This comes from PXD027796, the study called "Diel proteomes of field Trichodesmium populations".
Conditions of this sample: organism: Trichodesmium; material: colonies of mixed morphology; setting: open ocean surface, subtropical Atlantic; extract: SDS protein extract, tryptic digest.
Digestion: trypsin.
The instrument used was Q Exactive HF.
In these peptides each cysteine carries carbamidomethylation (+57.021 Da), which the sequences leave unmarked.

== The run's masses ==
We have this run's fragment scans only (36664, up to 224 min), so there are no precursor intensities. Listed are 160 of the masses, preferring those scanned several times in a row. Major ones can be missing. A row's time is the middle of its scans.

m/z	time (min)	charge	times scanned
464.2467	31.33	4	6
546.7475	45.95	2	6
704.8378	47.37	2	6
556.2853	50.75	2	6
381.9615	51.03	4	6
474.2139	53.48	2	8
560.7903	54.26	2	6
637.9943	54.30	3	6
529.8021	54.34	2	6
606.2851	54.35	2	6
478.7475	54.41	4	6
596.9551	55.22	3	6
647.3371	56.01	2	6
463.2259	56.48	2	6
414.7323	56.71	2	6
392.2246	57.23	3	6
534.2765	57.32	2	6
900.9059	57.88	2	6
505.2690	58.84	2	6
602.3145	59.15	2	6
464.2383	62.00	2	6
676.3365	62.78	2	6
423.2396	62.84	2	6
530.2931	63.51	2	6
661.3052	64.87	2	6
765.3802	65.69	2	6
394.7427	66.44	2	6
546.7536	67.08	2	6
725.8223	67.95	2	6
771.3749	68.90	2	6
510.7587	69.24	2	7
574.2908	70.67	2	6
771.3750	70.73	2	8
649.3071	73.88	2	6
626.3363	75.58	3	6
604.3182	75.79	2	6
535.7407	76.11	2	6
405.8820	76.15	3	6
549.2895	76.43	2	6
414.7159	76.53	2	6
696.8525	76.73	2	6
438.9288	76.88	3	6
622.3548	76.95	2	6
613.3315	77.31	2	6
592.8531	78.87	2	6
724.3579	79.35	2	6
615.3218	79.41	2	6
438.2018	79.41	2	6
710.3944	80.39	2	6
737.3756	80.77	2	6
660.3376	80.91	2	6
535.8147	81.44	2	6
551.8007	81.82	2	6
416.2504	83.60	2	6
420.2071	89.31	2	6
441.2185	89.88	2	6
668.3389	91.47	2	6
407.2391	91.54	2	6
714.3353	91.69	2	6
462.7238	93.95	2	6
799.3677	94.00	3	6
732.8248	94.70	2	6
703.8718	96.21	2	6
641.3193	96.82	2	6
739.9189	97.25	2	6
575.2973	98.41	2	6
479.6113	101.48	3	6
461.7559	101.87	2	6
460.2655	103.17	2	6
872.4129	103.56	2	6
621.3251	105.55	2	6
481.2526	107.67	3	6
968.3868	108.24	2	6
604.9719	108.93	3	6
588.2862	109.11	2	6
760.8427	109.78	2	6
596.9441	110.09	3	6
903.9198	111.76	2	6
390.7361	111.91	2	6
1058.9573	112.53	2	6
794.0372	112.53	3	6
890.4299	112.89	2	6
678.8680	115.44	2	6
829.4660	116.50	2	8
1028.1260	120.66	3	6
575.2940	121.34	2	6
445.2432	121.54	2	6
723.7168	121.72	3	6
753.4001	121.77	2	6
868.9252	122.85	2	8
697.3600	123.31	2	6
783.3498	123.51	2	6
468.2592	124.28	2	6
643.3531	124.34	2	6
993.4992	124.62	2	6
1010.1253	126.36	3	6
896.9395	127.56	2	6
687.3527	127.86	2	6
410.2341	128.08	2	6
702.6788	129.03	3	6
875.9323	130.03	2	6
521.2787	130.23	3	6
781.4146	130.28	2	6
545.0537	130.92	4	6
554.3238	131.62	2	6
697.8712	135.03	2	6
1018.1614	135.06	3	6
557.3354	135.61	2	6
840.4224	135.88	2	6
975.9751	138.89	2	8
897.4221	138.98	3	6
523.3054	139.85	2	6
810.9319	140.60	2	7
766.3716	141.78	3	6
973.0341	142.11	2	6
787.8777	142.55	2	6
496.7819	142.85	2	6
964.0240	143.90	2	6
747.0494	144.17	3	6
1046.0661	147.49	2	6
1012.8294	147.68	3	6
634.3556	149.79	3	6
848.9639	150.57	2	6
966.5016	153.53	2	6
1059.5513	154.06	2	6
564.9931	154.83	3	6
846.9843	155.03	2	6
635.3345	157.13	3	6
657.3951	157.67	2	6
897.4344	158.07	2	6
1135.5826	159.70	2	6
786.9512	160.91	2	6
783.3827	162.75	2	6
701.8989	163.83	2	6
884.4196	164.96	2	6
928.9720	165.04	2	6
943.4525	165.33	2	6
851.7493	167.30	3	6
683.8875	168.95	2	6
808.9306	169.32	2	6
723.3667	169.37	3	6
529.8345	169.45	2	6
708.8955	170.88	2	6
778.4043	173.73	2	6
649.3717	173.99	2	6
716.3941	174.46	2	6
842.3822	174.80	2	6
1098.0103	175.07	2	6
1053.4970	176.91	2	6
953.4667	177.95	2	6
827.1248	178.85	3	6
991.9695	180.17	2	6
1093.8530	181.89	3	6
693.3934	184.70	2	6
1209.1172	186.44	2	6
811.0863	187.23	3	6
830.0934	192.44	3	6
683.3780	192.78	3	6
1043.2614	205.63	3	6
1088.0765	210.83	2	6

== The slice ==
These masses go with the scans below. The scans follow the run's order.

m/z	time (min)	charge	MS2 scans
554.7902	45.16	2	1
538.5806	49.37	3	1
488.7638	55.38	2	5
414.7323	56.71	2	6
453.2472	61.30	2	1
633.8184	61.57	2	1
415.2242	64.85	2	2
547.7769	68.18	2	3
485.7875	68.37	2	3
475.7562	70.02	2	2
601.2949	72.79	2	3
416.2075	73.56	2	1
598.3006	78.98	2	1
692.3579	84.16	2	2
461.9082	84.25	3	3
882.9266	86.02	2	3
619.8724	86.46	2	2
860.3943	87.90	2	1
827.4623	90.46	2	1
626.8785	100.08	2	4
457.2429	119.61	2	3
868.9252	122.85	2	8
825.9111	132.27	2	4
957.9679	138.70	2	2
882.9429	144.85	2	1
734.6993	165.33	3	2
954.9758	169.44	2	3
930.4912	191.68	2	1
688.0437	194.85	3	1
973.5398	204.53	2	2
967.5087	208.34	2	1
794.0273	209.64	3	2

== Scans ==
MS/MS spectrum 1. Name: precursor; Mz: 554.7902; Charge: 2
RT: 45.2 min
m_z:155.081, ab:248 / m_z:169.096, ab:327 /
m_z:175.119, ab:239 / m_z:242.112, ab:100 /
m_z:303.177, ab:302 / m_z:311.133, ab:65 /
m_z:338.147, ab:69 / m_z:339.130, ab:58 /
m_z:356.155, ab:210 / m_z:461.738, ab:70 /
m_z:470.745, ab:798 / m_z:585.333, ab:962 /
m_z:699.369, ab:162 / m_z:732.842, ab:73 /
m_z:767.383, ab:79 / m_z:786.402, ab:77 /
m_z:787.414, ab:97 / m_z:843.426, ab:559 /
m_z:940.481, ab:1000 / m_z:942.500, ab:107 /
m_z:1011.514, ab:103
Annotation: y9 940.481; y5 585.333; y9^2 470.745; y8 843.426; b2 169.096; internal PG 155.081; y1 175.119; internal PGSN 356.155; y6 699.369; y10 1011.514; internal PGS 242.112; b9-H2O 787.414; y7 786.402; y9-H2O^2 461.738
Candidate: PAPGSNPALER [99%]

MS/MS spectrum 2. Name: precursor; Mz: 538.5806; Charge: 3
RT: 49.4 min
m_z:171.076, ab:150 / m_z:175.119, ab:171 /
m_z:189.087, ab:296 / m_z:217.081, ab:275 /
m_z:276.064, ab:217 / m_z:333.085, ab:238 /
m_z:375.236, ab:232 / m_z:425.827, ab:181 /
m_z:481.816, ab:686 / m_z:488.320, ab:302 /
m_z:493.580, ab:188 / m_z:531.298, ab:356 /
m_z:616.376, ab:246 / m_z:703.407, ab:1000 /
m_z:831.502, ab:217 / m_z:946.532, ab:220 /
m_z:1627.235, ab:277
Annotation: y6 703.407; y4 488.320; internal TS 189.087; y5 616.376; b3 333.085; y3 375.236; y8 946.532; y7 831.502; b2 276.064; y1 175.119; internal TS-H2O 171.076
Candidate: CDGM[+15.9949]TSDKSQLLSR [99%]

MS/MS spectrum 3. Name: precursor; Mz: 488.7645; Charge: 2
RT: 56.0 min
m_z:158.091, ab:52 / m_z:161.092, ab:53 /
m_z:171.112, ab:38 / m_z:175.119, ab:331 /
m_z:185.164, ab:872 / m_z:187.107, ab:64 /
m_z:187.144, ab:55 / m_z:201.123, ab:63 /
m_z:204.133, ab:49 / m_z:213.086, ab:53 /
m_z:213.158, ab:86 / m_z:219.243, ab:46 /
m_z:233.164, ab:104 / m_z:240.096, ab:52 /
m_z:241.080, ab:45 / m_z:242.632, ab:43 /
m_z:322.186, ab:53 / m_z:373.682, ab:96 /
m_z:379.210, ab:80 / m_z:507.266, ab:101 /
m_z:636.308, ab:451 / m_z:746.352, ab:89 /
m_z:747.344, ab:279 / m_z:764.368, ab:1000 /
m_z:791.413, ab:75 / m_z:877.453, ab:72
Annotation: y6 764.368; a2 185.164; y5 636.308; y1 175.119; y6-NH3 747.344; y4 507.266; y6-H2O^2 373.682; y6-H2O 746.352; b2 213.158; y3 379.210; y7 877.453; y2 322.186; y1-NH3 158.091
Candidate: VIQEQGFR [99%]

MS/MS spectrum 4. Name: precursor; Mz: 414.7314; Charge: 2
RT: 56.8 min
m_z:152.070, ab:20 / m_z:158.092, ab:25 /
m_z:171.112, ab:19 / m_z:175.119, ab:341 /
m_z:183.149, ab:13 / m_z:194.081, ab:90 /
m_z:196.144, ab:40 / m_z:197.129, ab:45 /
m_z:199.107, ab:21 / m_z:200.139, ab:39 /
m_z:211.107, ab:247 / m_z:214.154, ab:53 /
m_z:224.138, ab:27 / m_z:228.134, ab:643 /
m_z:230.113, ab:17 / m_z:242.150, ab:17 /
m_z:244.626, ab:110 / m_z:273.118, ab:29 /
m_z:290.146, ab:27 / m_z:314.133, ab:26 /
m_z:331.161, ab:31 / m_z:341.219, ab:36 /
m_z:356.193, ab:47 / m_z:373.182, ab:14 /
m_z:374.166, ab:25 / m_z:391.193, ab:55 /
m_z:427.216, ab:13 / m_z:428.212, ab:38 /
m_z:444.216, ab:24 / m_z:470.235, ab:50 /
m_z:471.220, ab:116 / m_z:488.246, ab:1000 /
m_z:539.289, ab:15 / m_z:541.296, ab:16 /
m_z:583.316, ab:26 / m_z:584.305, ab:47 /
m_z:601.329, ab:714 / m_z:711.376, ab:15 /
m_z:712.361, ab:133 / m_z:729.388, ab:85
Annotation: y4 488.246; y5 601.329; b2 228.134; y1 175.119; b2-NH3 211.107; y6-NH3 712.361; y4-NH3 471.220; y4^2 244.626; y6 729.388; y3 391.193; internal QL-CO 214.154; y4-H2O 470.235; y6-H2O^2 356.193; y5-NH3 584.305; a2 200.139; b3 341.219; y2-NH3 273.118; y2 290.146; internal PTD 314.133; y5-H2O 583.316; y3-NH3 374.166; y1-NH3 158.092; internal PT 199.107; internal PT-CO 171.112; internal QL 242.150; y6-H2O 711.376; y3-H2O 373.182; internal LPTD 427.216
Candidate: VQLPTDR [99%]

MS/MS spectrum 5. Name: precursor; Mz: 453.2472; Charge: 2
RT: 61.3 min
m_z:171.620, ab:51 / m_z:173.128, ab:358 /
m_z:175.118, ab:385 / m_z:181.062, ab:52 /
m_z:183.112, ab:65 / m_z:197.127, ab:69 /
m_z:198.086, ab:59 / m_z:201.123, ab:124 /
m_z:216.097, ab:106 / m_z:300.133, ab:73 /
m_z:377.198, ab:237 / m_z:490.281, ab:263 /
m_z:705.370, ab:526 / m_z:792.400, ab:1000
Annotation: y7 792.400; y6 705.370; y1 175.118; a2 173.128; y4 490.281; y3 377.198; b2 201.123; internal SQ 216.097; b2-H2O 183.112; internal SQ-H2O 198.086
Candidate: ISSQLAMR [98%]

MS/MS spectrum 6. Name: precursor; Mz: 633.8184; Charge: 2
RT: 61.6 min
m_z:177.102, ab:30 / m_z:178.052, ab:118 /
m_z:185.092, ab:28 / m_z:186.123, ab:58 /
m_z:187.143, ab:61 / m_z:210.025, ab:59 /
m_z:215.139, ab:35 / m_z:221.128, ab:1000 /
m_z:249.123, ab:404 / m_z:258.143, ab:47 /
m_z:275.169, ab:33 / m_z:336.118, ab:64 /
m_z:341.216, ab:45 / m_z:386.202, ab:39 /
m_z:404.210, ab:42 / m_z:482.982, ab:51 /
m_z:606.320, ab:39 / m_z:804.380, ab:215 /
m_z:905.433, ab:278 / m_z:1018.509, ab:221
Annotation: a2 221.128; b2 249.123; y8 905.433; y9 1018.509; y7 804.380; internal LT-CO 187.143; y2-NH3 258.143; y3 404.210; y3-H2O 386.202; internal LT 215.139; y2 275.169
Candidate: TFLTSNAQEQK [99%]

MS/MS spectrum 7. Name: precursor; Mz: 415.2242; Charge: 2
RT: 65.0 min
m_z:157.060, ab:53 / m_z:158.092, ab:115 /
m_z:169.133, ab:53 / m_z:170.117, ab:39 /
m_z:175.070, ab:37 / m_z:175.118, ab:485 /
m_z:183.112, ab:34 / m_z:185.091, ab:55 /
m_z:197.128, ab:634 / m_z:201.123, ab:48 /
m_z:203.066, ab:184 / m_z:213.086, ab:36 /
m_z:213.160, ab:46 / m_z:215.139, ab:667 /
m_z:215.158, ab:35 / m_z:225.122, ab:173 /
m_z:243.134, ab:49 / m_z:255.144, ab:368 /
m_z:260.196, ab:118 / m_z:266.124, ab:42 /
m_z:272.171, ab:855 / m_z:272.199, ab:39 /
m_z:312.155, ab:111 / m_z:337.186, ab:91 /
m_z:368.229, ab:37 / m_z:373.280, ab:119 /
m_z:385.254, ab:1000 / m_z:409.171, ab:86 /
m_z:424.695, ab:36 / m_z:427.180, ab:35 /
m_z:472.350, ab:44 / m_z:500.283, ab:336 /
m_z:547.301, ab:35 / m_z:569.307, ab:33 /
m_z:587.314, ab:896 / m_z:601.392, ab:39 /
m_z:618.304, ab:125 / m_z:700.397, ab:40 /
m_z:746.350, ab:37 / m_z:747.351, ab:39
Annotation: y3 385.254; y5 587.314; y2 272.171; a2 215.139; y1 175.118; y2-NH3 255.144; y4 500.283; internal SD 203.066; b2-H2O 225.122; y1-NH3 158.092; b3-H2O 312.155; b2 243.134; internal LS 201.123; y6 700.397; internal SD-CO 175.070; y3-NH3 368.229; b4-H2O 427.180; internal LS-H2O 183.112; y5-H2O 569.307
Candidate: ELSDLPR [35%] or ELSDIPR [35%] or ELSDPLR [30%]

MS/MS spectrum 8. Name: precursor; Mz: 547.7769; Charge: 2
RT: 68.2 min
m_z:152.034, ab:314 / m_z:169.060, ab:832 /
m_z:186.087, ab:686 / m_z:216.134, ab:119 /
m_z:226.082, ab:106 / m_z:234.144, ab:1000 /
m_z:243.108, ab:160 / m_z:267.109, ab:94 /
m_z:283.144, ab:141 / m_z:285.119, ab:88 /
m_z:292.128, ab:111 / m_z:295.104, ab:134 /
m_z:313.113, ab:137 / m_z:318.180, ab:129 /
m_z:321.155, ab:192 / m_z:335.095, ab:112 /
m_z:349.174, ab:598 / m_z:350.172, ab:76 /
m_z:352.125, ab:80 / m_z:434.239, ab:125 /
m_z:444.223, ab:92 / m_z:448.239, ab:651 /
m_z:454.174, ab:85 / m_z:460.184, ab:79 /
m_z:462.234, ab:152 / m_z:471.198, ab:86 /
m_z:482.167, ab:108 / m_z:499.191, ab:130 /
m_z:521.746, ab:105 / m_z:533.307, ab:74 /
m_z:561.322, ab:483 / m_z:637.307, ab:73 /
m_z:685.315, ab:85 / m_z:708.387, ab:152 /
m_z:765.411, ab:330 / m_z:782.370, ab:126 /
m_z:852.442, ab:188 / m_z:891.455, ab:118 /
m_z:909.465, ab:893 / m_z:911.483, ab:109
Annotation: y2 234.144; y9 909.465; b2-NH3 169.060; b2 186.087; y4 448.239; y3 349.174; y5 561.322; y7 765.411; y8 852.442; b3 243.108; y6 708.387; b4-NH3 313.113; internal GFI 318.180; y2-H2O 216.134; y9-H2O 891.455; internal SGF 292.128; b3-NH3 226.082
Candidate: GQGSGFIVDSK [99%]

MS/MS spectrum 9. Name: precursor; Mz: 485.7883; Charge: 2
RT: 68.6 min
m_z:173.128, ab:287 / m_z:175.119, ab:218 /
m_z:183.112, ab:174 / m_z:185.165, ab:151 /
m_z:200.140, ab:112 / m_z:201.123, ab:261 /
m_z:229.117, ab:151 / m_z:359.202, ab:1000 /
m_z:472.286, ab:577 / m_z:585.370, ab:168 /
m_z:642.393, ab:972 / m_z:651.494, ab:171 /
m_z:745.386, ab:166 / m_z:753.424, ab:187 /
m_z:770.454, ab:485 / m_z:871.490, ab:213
Annotation: y3 359.202; y6 642.393; y4 472.286; y7 770.454; a2 173.128; b2 201.123; y1 175.119; y8 871.490; y7-NH3 753.424; b2-H2O 183.112; y5 585.370
Candidate: VTQGIIPSR [99%]

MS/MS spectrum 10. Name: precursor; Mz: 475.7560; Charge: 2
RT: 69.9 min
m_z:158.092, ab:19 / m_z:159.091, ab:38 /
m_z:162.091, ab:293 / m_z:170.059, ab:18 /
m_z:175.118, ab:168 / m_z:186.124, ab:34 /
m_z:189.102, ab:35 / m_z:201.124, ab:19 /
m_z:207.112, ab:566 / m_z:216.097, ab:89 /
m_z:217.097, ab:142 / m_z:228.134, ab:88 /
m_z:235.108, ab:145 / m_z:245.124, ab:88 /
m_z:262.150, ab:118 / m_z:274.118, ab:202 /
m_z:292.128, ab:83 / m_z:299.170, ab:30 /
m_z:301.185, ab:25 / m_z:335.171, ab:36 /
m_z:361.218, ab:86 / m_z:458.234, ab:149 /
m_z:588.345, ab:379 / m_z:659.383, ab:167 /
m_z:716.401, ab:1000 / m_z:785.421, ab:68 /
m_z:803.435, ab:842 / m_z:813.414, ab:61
Annotation: y7 716.401; y8 803.435; a2 207.112; y5 588.345; b3-H2O 274.118; y1 175.118; y6 659.383; b5-H2O 458.234; b2 235.108; b2-H2O 217.097; y2 262.150; internal SGA 216.097; y2-NH3 245.124; internal IN 228.134; y3 361.218; b3 292.128; y8-H2O 785.421; internal AIN 299.170; y1-NH3 158.092
Candidate: FSGAINVSR [99%]

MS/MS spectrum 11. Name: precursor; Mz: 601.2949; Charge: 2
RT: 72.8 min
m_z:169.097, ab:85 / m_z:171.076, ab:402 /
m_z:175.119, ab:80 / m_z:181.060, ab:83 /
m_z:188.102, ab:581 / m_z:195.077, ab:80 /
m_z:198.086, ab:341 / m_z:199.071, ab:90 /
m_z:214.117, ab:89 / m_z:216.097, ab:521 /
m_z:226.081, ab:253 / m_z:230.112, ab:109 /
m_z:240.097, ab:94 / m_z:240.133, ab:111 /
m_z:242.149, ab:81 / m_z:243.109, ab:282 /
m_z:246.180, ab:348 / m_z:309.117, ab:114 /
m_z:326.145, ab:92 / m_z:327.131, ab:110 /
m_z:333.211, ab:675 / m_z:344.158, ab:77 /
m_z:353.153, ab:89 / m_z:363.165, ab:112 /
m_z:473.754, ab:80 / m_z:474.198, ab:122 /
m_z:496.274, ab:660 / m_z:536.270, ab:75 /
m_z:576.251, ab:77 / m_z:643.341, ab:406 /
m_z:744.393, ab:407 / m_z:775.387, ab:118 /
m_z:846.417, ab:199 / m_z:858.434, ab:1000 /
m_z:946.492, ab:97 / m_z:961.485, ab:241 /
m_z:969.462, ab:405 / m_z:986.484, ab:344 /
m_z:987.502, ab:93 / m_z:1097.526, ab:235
Annotation: y7 858.434; y3 333.211; y4 496.274; a2 188.102; b2 216.097; y6 744.393; y5 643.341; y8-NH3 969.462; y2 246.180; y8 986.484; b2-H2O 198.086; internal QN 243.109; internal NTF 363.165; b3-NH3 327.131; internal TQ 230.112; b3-H2O 326.145; b2-NH3 199.071; b3 344.158
Candidate: NTQNTFYSVK [99%]

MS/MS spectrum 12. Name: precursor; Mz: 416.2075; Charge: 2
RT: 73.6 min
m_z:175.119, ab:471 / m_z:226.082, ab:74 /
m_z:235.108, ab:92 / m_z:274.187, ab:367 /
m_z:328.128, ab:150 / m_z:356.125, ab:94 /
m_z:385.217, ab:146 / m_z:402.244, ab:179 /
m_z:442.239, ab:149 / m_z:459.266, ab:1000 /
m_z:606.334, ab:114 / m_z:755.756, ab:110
Annotation: y4 459.266; y1 175.119; y2 274.187; y3 402.244; y4-NH3 442.239; y3-NH3 385.217; y5 606.334; b3-NH3 356.125; b2 226.082
Candidate: [-17.0265]-QNFGQVR [99%]

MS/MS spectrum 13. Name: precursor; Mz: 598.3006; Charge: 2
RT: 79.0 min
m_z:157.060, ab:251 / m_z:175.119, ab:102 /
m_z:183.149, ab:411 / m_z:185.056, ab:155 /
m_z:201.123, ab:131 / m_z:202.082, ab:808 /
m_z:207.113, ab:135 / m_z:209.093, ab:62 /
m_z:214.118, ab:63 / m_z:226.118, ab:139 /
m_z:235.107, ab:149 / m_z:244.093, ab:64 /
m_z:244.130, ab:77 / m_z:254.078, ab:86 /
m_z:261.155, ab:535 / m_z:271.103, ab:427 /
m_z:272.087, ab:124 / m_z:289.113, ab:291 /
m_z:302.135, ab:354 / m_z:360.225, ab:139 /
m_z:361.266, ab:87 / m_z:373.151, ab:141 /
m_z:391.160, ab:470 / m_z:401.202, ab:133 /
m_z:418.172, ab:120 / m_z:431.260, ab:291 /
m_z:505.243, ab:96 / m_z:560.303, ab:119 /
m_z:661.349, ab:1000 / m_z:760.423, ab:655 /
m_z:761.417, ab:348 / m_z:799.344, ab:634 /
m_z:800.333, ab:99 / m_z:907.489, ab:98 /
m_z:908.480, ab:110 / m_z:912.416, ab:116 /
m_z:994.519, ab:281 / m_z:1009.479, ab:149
Annotation: y6 661.349; b2 202.082; y7 760.423; y2 261.155; b3-H2O 271.103; internal TEA 302.135; y4 431.260; b3 289.113; y9 994.519; b2-NH3 185.056; internal SF 235.107; y3 360.225; internal SF-CO 207.113; internal VTEA 401.202; internal VT 201.123; b3-NH3 272.087; b4-H2O 418.172; y5 560.303; y8 907.489; y2-NH3 244.130; internal VN 214.118
Candidate: SNSFVTEAVNK [99%]

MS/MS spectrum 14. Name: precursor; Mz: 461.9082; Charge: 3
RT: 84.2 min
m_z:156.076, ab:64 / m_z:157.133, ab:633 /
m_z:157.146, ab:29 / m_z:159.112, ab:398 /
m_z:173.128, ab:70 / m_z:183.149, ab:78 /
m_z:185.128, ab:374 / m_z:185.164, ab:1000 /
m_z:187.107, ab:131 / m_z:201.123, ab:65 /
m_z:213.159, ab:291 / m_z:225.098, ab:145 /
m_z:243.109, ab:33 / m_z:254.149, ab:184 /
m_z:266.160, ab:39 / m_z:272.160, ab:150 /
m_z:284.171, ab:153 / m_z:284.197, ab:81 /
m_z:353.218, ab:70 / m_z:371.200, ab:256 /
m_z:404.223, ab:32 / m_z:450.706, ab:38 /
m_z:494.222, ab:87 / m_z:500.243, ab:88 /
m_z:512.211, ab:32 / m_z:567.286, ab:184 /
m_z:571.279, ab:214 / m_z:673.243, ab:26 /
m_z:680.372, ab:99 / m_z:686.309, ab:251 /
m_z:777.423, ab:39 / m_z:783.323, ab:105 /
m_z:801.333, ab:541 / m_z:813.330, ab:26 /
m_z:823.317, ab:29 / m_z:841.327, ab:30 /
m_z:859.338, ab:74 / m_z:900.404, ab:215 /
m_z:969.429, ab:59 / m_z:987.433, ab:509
Annotation: a2 185.164; internal IA-CO 157.133; y7 801.333; y9 987.433; internal SV-CO 159.112; internal IA 185.128; b2 213.159; y3 371.200; y6 686.309; y8 900.404; y5 571.279; internal ALS-H2O 254.149; y2 284.171; internal ALS 272.160; internal SH 225.098; internal SV 187.107; y7-H2O 783.323; y4 500.243; y9^2 494.222; b3 284.197; internal LS-CO 173.128; internal LS 201.123; y9-H2O 969.429; y2-H2O 266.160; y8^2 450.706
Candidate: VIALSVDDAESHK [80%] or VLALSVDDAESHK [15%]

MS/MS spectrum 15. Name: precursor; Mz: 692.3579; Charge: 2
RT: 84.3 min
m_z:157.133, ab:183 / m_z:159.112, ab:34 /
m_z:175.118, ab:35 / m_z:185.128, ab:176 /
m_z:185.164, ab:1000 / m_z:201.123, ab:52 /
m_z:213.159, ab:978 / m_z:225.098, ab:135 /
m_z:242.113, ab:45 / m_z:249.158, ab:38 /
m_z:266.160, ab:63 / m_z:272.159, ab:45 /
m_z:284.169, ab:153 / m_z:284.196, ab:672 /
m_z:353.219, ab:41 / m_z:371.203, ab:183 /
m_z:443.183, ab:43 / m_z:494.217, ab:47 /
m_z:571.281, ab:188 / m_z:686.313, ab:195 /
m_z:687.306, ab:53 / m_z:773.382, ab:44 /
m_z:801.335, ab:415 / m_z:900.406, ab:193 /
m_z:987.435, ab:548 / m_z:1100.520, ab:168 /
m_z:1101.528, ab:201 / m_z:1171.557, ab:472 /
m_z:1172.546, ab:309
Annotation: a2 185.164; b2 213.159; b3 284.196; y9 987.435; y11 1171.557; y7 801.335; y10+i 1101.528; y6 686.313; y8 900.406; y5 571.281; y3 371.203; internal IA-CO 157.133; internal IA 185.128; y10 1100.520; y2 284.169; internal SH 225.098; y2-H2O 266.160; internal LS 201.123; y9^2 494.217; internal ALS 272.159
Candidate: VIALSVDDAESHK [80%] or VLALSVDDAESHK [15%]

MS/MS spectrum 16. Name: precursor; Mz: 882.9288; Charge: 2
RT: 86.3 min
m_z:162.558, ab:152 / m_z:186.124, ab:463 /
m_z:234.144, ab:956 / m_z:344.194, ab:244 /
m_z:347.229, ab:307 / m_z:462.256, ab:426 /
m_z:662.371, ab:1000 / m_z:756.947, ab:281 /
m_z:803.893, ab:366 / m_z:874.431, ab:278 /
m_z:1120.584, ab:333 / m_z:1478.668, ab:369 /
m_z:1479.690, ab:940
Annotation: no assignments
Candidate: not identified

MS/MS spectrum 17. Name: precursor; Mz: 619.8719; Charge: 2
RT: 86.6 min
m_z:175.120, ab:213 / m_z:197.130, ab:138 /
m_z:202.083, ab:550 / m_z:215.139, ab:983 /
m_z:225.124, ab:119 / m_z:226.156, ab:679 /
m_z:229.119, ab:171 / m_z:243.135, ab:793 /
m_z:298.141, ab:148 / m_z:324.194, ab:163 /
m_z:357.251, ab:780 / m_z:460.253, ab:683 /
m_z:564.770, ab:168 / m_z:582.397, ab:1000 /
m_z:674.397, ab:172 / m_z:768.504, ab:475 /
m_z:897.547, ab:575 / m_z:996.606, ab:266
Annotation: y5 582.397; a2 215.139; b2 243.135; y3 357.251; internal PK 226.156; y8 897.547; y7 768.504; y9 996.606; internal VE 229.119; b3-H2O 324.194; internal VP 197.130; b2-H2O 225.124
Candidate: ELVESVPKPLK [99%]

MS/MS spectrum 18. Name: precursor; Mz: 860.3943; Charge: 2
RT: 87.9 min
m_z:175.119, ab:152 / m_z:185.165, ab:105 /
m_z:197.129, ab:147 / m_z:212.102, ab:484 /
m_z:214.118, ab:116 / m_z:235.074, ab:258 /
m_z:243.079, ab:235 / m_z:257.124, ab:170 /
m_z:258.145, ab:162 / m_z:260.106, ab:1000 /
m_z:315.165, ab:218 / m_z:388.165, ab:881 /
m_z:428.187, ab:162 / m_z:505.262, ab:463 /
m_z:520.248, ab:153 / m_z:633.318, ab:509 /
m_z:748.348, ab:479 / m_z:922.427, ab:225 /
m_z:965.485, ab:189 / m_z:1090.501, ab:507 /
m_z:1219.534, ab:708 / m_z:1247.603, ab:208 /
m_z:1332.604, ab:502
Annotation: b2 260.106; b3 388.165; y10 1219.534; y5 633.318; y9 1090.501; y6 748.348; y4 505.262; b2-NH3 243.079; internal QQ 257.124; y2-H2O 258.145
Candidate: MQQLENDLDQTQEK [99%]

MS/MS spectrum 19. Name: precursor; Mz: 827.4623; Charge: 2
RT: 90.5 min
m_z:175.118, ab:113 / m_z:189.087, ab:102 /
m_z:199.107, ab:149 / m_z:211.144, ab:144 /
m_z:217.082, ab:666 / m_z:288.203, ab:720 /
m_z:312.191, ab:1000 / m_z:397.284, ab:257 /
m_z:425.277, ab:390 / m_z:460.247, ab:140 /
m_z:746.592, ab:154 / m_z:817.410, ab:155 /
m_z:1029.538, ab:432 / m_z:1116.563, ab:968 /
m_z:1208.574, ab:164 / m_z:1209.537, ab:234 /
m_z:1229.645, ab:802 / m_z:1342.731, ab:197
Annotation: b3 312.191; y10 1116.563; y11 1229.645; internal SE 217.082; y9 1029.538; b4 425.277; a4 397.284; y12 1342.731; b2 199.107; internal PL 211.144; internal SE-CO 189.087
Candidate: TPLIISGQVERPSEK [90%]

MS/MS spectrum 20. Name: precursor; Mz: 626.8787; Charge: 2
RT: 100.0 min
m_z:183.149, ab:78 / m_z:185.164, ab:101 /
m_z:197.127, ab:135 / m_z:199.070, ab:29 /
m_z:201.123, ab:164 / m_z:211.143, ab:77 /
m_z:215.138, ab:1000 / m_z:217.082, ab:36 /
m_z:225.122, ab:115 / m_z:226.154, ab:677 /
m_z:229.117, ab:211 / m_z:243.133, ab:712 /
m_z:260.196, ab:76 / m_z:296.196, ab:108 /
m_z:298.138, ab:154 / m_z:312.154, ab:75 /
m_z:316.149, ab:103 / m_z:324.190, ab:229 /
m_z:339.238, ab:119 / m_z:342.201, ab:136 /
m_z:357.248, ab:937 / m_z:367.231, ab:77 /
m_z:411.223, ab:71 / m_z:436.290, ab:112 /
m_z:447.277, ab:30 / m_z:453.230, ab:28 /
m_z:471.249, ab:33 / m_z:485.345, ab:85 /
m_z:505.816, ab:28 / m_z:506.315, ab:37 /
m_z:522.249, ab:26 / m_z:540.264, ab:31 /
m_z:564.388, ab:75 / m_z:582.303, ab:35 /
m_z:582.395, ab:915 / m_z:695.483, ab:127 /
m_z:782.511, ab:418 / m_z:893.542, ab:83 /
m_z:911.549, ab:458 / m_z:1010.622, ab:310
Annotation: no assignments
Candidate: no confident match

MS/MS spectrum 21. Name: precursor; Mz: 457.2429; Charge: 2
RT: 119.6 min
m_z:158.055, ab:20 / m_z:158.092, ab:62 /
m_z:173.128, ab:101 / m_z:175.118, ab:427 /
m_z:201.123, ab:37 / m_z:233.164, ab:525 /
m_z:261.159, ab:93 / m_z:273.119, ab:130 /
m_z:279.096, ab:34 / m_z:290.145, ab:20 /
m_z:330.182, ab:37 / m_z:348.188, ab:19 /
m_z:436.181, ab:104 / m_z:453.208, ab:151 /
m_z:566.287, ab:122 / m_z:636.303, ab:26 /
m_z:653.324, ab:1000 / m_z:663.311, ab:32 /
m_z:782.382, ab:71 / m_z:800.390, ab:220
Annotation: b6 653.324; a2 233.164; b5 566.287; internal LS-CO 173.128; b2 261.159; b3-H2O 330.182; internal LS 201.123; y6-NH3 636.303; b3 348.188
Candidate: FLSAFSNK [90%] or LFSAFSNK [5%]

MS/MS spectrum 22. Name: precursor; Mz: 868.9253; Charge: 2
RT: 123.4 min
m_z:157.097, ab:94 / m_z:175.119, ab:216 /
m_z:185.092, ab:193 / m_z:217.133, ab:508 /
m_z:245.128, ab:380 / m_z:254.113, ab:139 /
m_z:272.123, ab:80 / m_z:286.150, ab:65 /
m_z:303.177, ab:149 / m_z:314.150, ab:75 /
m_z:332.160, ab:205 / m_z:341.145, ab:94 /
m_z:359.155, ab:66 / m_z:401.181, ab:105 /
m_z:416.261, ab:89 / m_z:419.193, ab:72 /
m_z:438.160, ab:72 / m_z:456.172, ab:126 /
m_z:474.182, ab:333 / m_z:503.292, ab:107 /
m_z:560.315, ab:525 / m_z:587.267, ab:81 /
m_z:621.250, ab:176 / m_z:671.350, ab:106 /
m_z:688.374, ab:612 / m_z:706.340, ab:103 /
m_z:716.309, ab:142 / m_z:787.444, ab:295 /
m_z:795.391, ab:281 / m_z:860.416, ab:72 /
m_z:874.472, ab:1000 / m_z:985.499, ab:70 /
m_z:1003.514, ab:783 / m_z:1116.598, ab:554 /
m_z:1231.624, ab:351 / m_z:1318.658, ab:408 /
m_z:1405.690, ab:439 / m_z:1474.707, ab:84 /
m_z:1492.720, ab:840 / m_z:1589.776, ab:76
Annotation: y8 874.472; y14 1492.720; y9 1003.514; y6 688.374; y10 1116.598; y5 560.315; a2 217.133; y13 1405.690; y12 1318.658; b2 245.128; y11 1231.624; internal PSSSD 474.182; y7 787.444; y15^2 795.391; y1 175.119; b3 332.160; internal PS 185.092; b6 621.250; y2 303.177; internal PSS-H2O 254.113; y4 503.292; y6-NH3 671.350; b4-H2O 401.181; internal PS-CO 157.097; y3 416.261; y14-H2O 1474.707; internal PSSSDL 587.267; internal PSS 272.123; y15 1589.776; b3-H2O 314.150; precursor-NH3^2 860.416; b4 419.193; y9-H2O 985.499; internal PSSS 359.155; y2-NH3 286.150
Candidate: FPSSSDLESVQGSIQR [99%]

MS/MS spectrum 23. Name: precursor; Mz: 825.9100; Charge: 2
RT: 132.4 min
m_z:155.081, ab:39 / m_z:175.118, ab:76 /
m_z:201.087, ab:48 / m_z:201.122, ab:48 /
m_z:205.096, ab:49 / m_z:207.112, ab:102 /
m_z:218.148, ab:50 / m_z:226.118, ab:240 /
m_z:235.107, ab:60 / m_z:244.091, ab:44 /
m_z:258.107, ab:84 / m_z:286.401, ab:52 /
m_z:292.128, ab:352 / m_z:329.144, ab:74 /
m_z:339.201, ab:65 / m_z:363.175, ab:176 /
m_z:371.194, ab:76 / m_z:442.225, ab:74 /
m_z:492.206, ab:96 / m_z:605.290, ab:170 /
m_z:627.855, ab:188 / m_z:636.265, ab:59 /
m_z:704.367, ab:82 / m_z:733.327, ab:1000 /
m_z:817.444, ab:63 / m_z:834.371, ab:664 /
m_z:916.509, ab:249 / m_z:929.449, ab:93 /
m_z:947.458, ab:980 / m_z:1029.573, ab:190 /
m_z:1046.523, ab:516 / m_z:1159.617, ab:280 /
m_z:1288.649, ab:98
Annotation: y7 733.327; y9 947.458; y8 834.371; y10 1046.523; b3 292.128; y11 1159.617; b6 605.290; a2 207.112; y12 1288.649; b5 492.206; y9-H2O 929.449; internal GAE 258.107; b7 704.367; internal GAEL 371.194; b8 817.444; b2 235.107; y6 636.265; internal AE 201.087; internal PG 155.081
Candidate: AYGAELVLTPGS[+27.9949]EGMK [85%]

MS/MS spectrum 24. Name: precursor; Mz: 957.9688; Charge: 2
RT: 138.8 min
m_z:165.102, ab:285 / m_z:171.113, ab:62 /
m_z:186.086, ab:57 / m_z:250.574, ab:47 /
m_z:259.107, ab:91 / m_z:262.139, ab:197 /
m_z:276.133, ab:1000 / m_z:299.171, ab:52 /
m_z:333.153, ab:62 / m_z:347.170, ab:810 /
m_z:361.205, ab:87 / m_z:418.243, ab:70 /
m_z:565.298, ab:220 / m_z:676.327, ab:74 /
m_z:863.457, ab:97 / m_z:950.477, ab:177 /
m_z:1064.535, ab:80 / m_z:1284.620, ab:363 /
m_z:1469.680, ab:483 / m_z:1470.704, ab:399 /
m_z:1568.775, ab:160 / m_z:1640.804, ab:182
Annotation: b2 276.133; b3 347.170; y14 1469.680; y12 1284.620; y5 565.298; y2 262.139; y9 950.477; y15 1568.775; y8 863.457; b2-NH3 259.107; y3 361.205; y10 1064.535; y6-NH3 676.327; internal AV 171.113; internal QGF 333.153; internal GQ 186.086; internal QAV 299.171
Candidate: FQAVGQGYNSGLQGFVDK [99%]

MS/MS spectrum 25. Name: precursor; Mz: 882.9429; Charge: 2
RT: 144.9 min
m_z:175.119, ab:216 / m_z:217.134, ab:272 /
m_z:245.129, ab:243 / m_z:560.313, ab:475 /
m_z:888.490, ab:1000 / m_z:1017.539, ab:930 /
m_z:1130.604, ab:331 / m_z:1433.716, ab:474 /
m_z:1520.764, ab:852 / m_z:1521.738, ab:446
Annotation: no assignments
Candidate: no reliable match

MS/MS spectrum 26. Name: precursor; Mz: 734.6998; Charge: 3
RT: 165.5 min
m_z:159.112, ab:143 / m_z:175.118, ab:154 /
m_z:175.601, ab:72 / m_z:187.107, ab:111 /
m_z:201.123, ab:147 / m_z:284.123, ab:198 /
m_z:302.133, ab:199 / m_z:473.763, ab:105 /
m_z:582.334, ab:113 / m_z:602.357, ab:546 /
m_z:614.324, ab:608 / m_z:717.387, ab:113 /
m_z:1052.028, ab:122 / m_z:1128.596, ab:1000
Annotation: y10 1128.596; y5 602.357; b3 302.133; b3-H2O 284.123; y1 175.118; internal SL 201.123; a2 159.112; y6 717.387; b2 187.107
Candidate: VSDLYDMIHPNSLN[+0.9840]NLTVR [85%] or VSDLYDMIHPNSLNN[+0.9840]LTVR [5%]

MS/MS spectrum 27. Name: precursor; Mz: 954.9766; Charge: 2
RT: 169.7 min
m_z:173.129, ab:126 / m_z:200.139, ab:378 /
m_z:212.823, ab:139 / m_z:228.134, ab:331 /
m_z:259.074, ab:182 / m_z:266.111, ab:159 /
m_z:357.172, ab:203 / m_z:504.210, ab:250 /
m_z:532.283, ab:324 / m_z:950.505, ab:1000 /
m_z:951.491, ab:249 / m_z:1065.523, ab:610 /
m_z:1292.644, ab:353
Annotation: y9 1065.523; a2 200.139; y11 1292.644; b2 228.134; y4 532.283; b4 504.210; b3 357.172
Candidate: NIEM[+15.9949]LNLD[+14.0157]GSLFTQQR [15%] or NIEM[+15.9949]LNLDGSLFTQQR[+14.0157] [10%]

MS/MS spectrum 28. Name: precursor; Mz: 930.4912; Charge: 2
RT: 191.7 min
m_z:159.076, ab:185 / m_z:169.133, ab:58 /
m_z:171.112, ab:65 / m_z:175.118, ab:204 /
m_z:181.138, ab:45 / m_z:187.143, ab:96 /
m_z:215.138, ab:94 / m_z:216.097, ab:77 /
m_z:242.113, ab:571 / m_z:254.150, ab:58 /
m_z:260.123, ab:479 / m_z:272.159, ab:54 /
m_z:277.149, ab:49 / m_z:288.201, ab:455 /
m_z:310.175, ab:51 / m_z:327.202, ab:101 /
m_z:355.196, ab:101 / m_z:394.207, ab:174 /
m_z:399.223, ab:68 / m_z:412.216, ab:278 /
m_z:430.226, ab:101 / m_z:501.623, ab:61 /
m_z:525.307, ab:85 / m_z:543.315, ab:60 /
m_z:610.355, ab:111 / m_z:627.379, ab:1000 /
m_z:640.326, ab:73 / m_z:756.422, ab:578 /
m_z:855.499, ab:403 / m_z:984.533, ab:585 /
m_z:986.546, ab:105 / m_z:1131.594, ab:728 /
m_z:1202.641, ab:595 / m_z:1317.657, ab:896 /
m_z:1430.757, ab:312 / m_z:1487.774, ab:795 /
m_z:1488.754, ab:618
Annotation: y5 627.379; y11 1317.657; y13 1487.774; y9 1131.594; y10 1202.641; y8 984.533; y6 756.422; b3-H2O 242.113; b3 260.123; y2 288.201; y7 855.499; y12 1430.757; b5-H2O 412.216; y1 175.118; b2 159.076; y5-NH3 610.355; b5 430.226; b4-H2O 355.196; internal TL-CO 187.143; internal TL 215.138; b6-H2O 525.307; b7-H2O 640.326; internal LGLD 399.223; internal LG 171.112; b6 543.315; internal TLG-H2O 254.150; internal TLG 272.159
Candidate: SATLGLDAFEVEPLELR [99%]

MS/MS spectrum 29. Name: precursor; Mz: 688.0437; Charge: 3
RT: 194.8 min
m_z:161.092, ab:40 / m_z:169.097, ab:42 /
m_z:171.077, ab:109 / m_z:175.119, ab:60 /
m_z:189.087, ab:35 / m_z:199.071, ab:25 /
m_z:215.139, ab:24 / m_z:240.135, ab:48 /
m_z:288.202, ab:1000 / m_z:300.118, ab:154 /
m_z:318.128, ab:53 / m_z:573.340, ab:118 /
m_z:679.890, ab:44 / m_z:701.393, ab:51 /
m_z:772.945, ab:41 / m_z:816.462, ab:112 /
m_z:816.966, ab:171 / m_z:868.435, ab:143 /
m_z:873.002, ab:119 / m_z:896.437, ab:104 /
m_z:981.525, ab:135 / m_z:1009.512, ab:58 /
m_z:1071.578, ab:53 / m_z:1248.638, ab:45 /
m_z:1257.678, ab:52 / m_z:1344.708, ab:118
Annotation: no assignments
Candidate: none found

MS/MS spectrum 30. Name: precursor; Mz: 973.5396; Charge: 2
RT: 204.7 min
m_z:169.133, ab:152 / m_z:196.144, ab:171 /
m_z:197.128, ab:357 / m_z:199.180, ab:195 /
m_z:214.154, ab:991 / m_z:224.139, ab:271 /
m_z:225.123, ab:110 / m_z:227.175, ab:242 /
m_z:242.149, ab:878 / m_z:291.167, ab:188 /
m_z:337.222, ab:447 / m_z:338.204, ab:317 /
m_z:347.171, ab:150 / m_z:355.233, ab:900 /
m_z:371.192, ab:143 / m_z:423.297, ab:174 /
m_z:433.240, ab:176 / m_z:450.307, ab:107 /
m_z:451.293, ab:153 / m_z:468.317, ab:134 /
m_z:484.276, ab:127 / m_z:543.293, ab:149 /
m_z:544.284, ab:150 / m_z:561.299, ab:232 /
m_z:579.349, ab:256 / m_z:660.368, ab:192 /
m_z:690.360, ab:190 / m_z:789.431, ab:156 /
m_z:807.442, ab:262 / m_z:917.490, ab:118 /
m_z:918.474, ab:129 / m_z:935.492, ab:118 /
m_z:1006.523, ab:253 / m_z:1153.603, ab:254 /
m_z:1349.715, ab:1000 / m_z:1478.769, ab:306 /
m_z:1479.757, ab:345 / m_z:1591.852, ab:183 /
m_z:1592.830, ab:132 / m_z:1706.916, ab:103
Annotation: y13 1349.715; a2 214.154; b3 355.233; b2 242.149; b3-H2O 337.222; internal PV 197.128; b3-NH3 338.204; y14 1478.769; b2-H2O 224.139; y8 807.442; b5-H2O 579.349; y11 1153.603; y10 1006.523; internal IL 227.175; y6 561.299; internal IL-CO 199.180; y7 660.368; internal PVFAQF 690.360; y3 291.167; y15 1591.852; y5 433.240; y8-H2O 789.431; b4-NH3 451.293; internal PV-CO 169.133; internal FAQ 347.171; y6-H2O 543.293; b4 468.317; y9-NH3 918.474; y9-H2O 917.490; y9 935.492; b2-NH3 225.123; b4-H2O 450.307
Candidate: QILIEPVFAQFVQAASGK [99%]

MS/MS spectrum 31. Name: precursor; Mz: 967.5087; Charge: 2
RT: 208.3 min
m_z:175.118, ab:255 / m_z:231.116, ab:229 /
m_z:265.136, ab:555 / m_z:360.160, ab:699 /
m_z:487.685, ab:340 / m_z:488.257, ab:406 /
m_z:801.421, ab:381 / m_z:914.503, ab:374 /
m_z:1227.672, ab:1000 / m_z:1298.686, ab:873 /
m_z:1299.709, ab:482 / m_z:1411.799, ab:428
Annotation: y12 1227.672; y13 1298.686; b3 360.160; y14 1411.799; y5 488.257; y8 801.421; y9 914.503; y1 175.118; b2 231.116
Candidate: VMEYLAAEILELAGNAAR [99%]

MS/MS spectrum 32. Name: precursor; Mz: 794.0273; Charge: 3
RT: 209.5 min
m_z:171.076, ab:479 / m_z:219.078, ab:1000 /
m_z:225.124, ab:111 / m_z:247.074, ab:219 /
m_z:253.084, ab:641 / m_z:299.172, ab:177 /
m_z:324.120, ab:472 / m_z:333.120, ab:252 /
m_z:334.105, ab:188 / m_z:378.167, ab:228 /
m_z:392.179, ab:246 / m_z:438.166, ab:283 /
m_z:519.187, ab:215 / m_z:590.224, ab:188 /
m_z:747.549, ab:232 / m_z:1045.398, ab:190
Annotation: a2 219.078; y2 253.084; y3 324.120; y4 438.166; internal NAM[+15.9949] 333.120; internal YLD 392.179; internal DYV 378.167; b2 247.074; b5 519.187; b3 334.105; b6 590.224; internal INA 299.172
Candidate: DMSGQAATELTAYLDYVINAM[+15.9949]S [90%]

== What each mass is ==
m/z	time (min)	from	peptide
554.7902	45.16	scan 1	PAPGSNPALER
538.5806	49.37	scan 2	CDGM[+15.9949]TSDKSQLLSR
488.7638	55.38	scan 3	VIQEQGFR
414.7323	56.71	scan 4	VQLPTDR
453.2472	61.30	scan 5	ISSQLAMR
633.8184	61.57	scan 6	TFLTSNAQEQK
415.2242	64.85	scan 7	ELSDLPR (only a guess)
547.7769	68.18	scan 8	GQGSGFIVDSK
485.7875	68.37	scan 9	VTQGIIPSR
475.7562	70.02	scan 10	FSGAINVSR
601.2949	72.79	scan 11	NTQNTFYSVK
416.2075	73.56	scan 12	[-17.0265]-QNFGQVR
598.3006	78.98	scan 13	SNSFVTEAVNK
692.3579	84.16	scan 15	VIALSVDDAESHK (I or L uncertain)
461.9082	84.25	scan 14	VIALSVDDAESHK (I or L uncertain)
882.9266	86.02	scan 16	not assigned
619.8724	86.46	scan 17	ELVESVPKPLK
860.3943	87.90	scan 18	MQQLENDLDQTQEK
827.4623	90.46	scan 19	TPLIISGQVERPSEK
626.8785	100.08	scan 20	not assigned
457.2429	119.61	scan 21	FLSAFSNK
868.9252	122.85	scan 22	FPSSSDLESVQGSIQR
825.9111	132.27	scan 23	AYGAELVLTPGS[+27.9949]EGMK
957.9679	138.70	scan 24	FQAVGQGYNSGLQGFVDK
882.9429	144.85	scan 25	not assigned
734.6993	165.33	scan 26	VSDLYDMIHPNSLN[+0.9840]NLTVR (site uncertain)
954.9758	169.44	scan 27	NIEM[+15.9949]LNLD[+14.0157]GSLFTQQR (only a guess)
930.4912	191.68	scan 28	SATLGLDAFEVEPLELR
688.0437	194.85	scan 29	not assigned
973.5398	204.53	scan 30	QILIEPVFAQFVQAASGK
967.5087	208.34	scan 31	VMEYLAAEILELAGNAAR
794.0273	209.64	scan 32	DMSGQAATELTAYLDYVINAM[+15.9949]S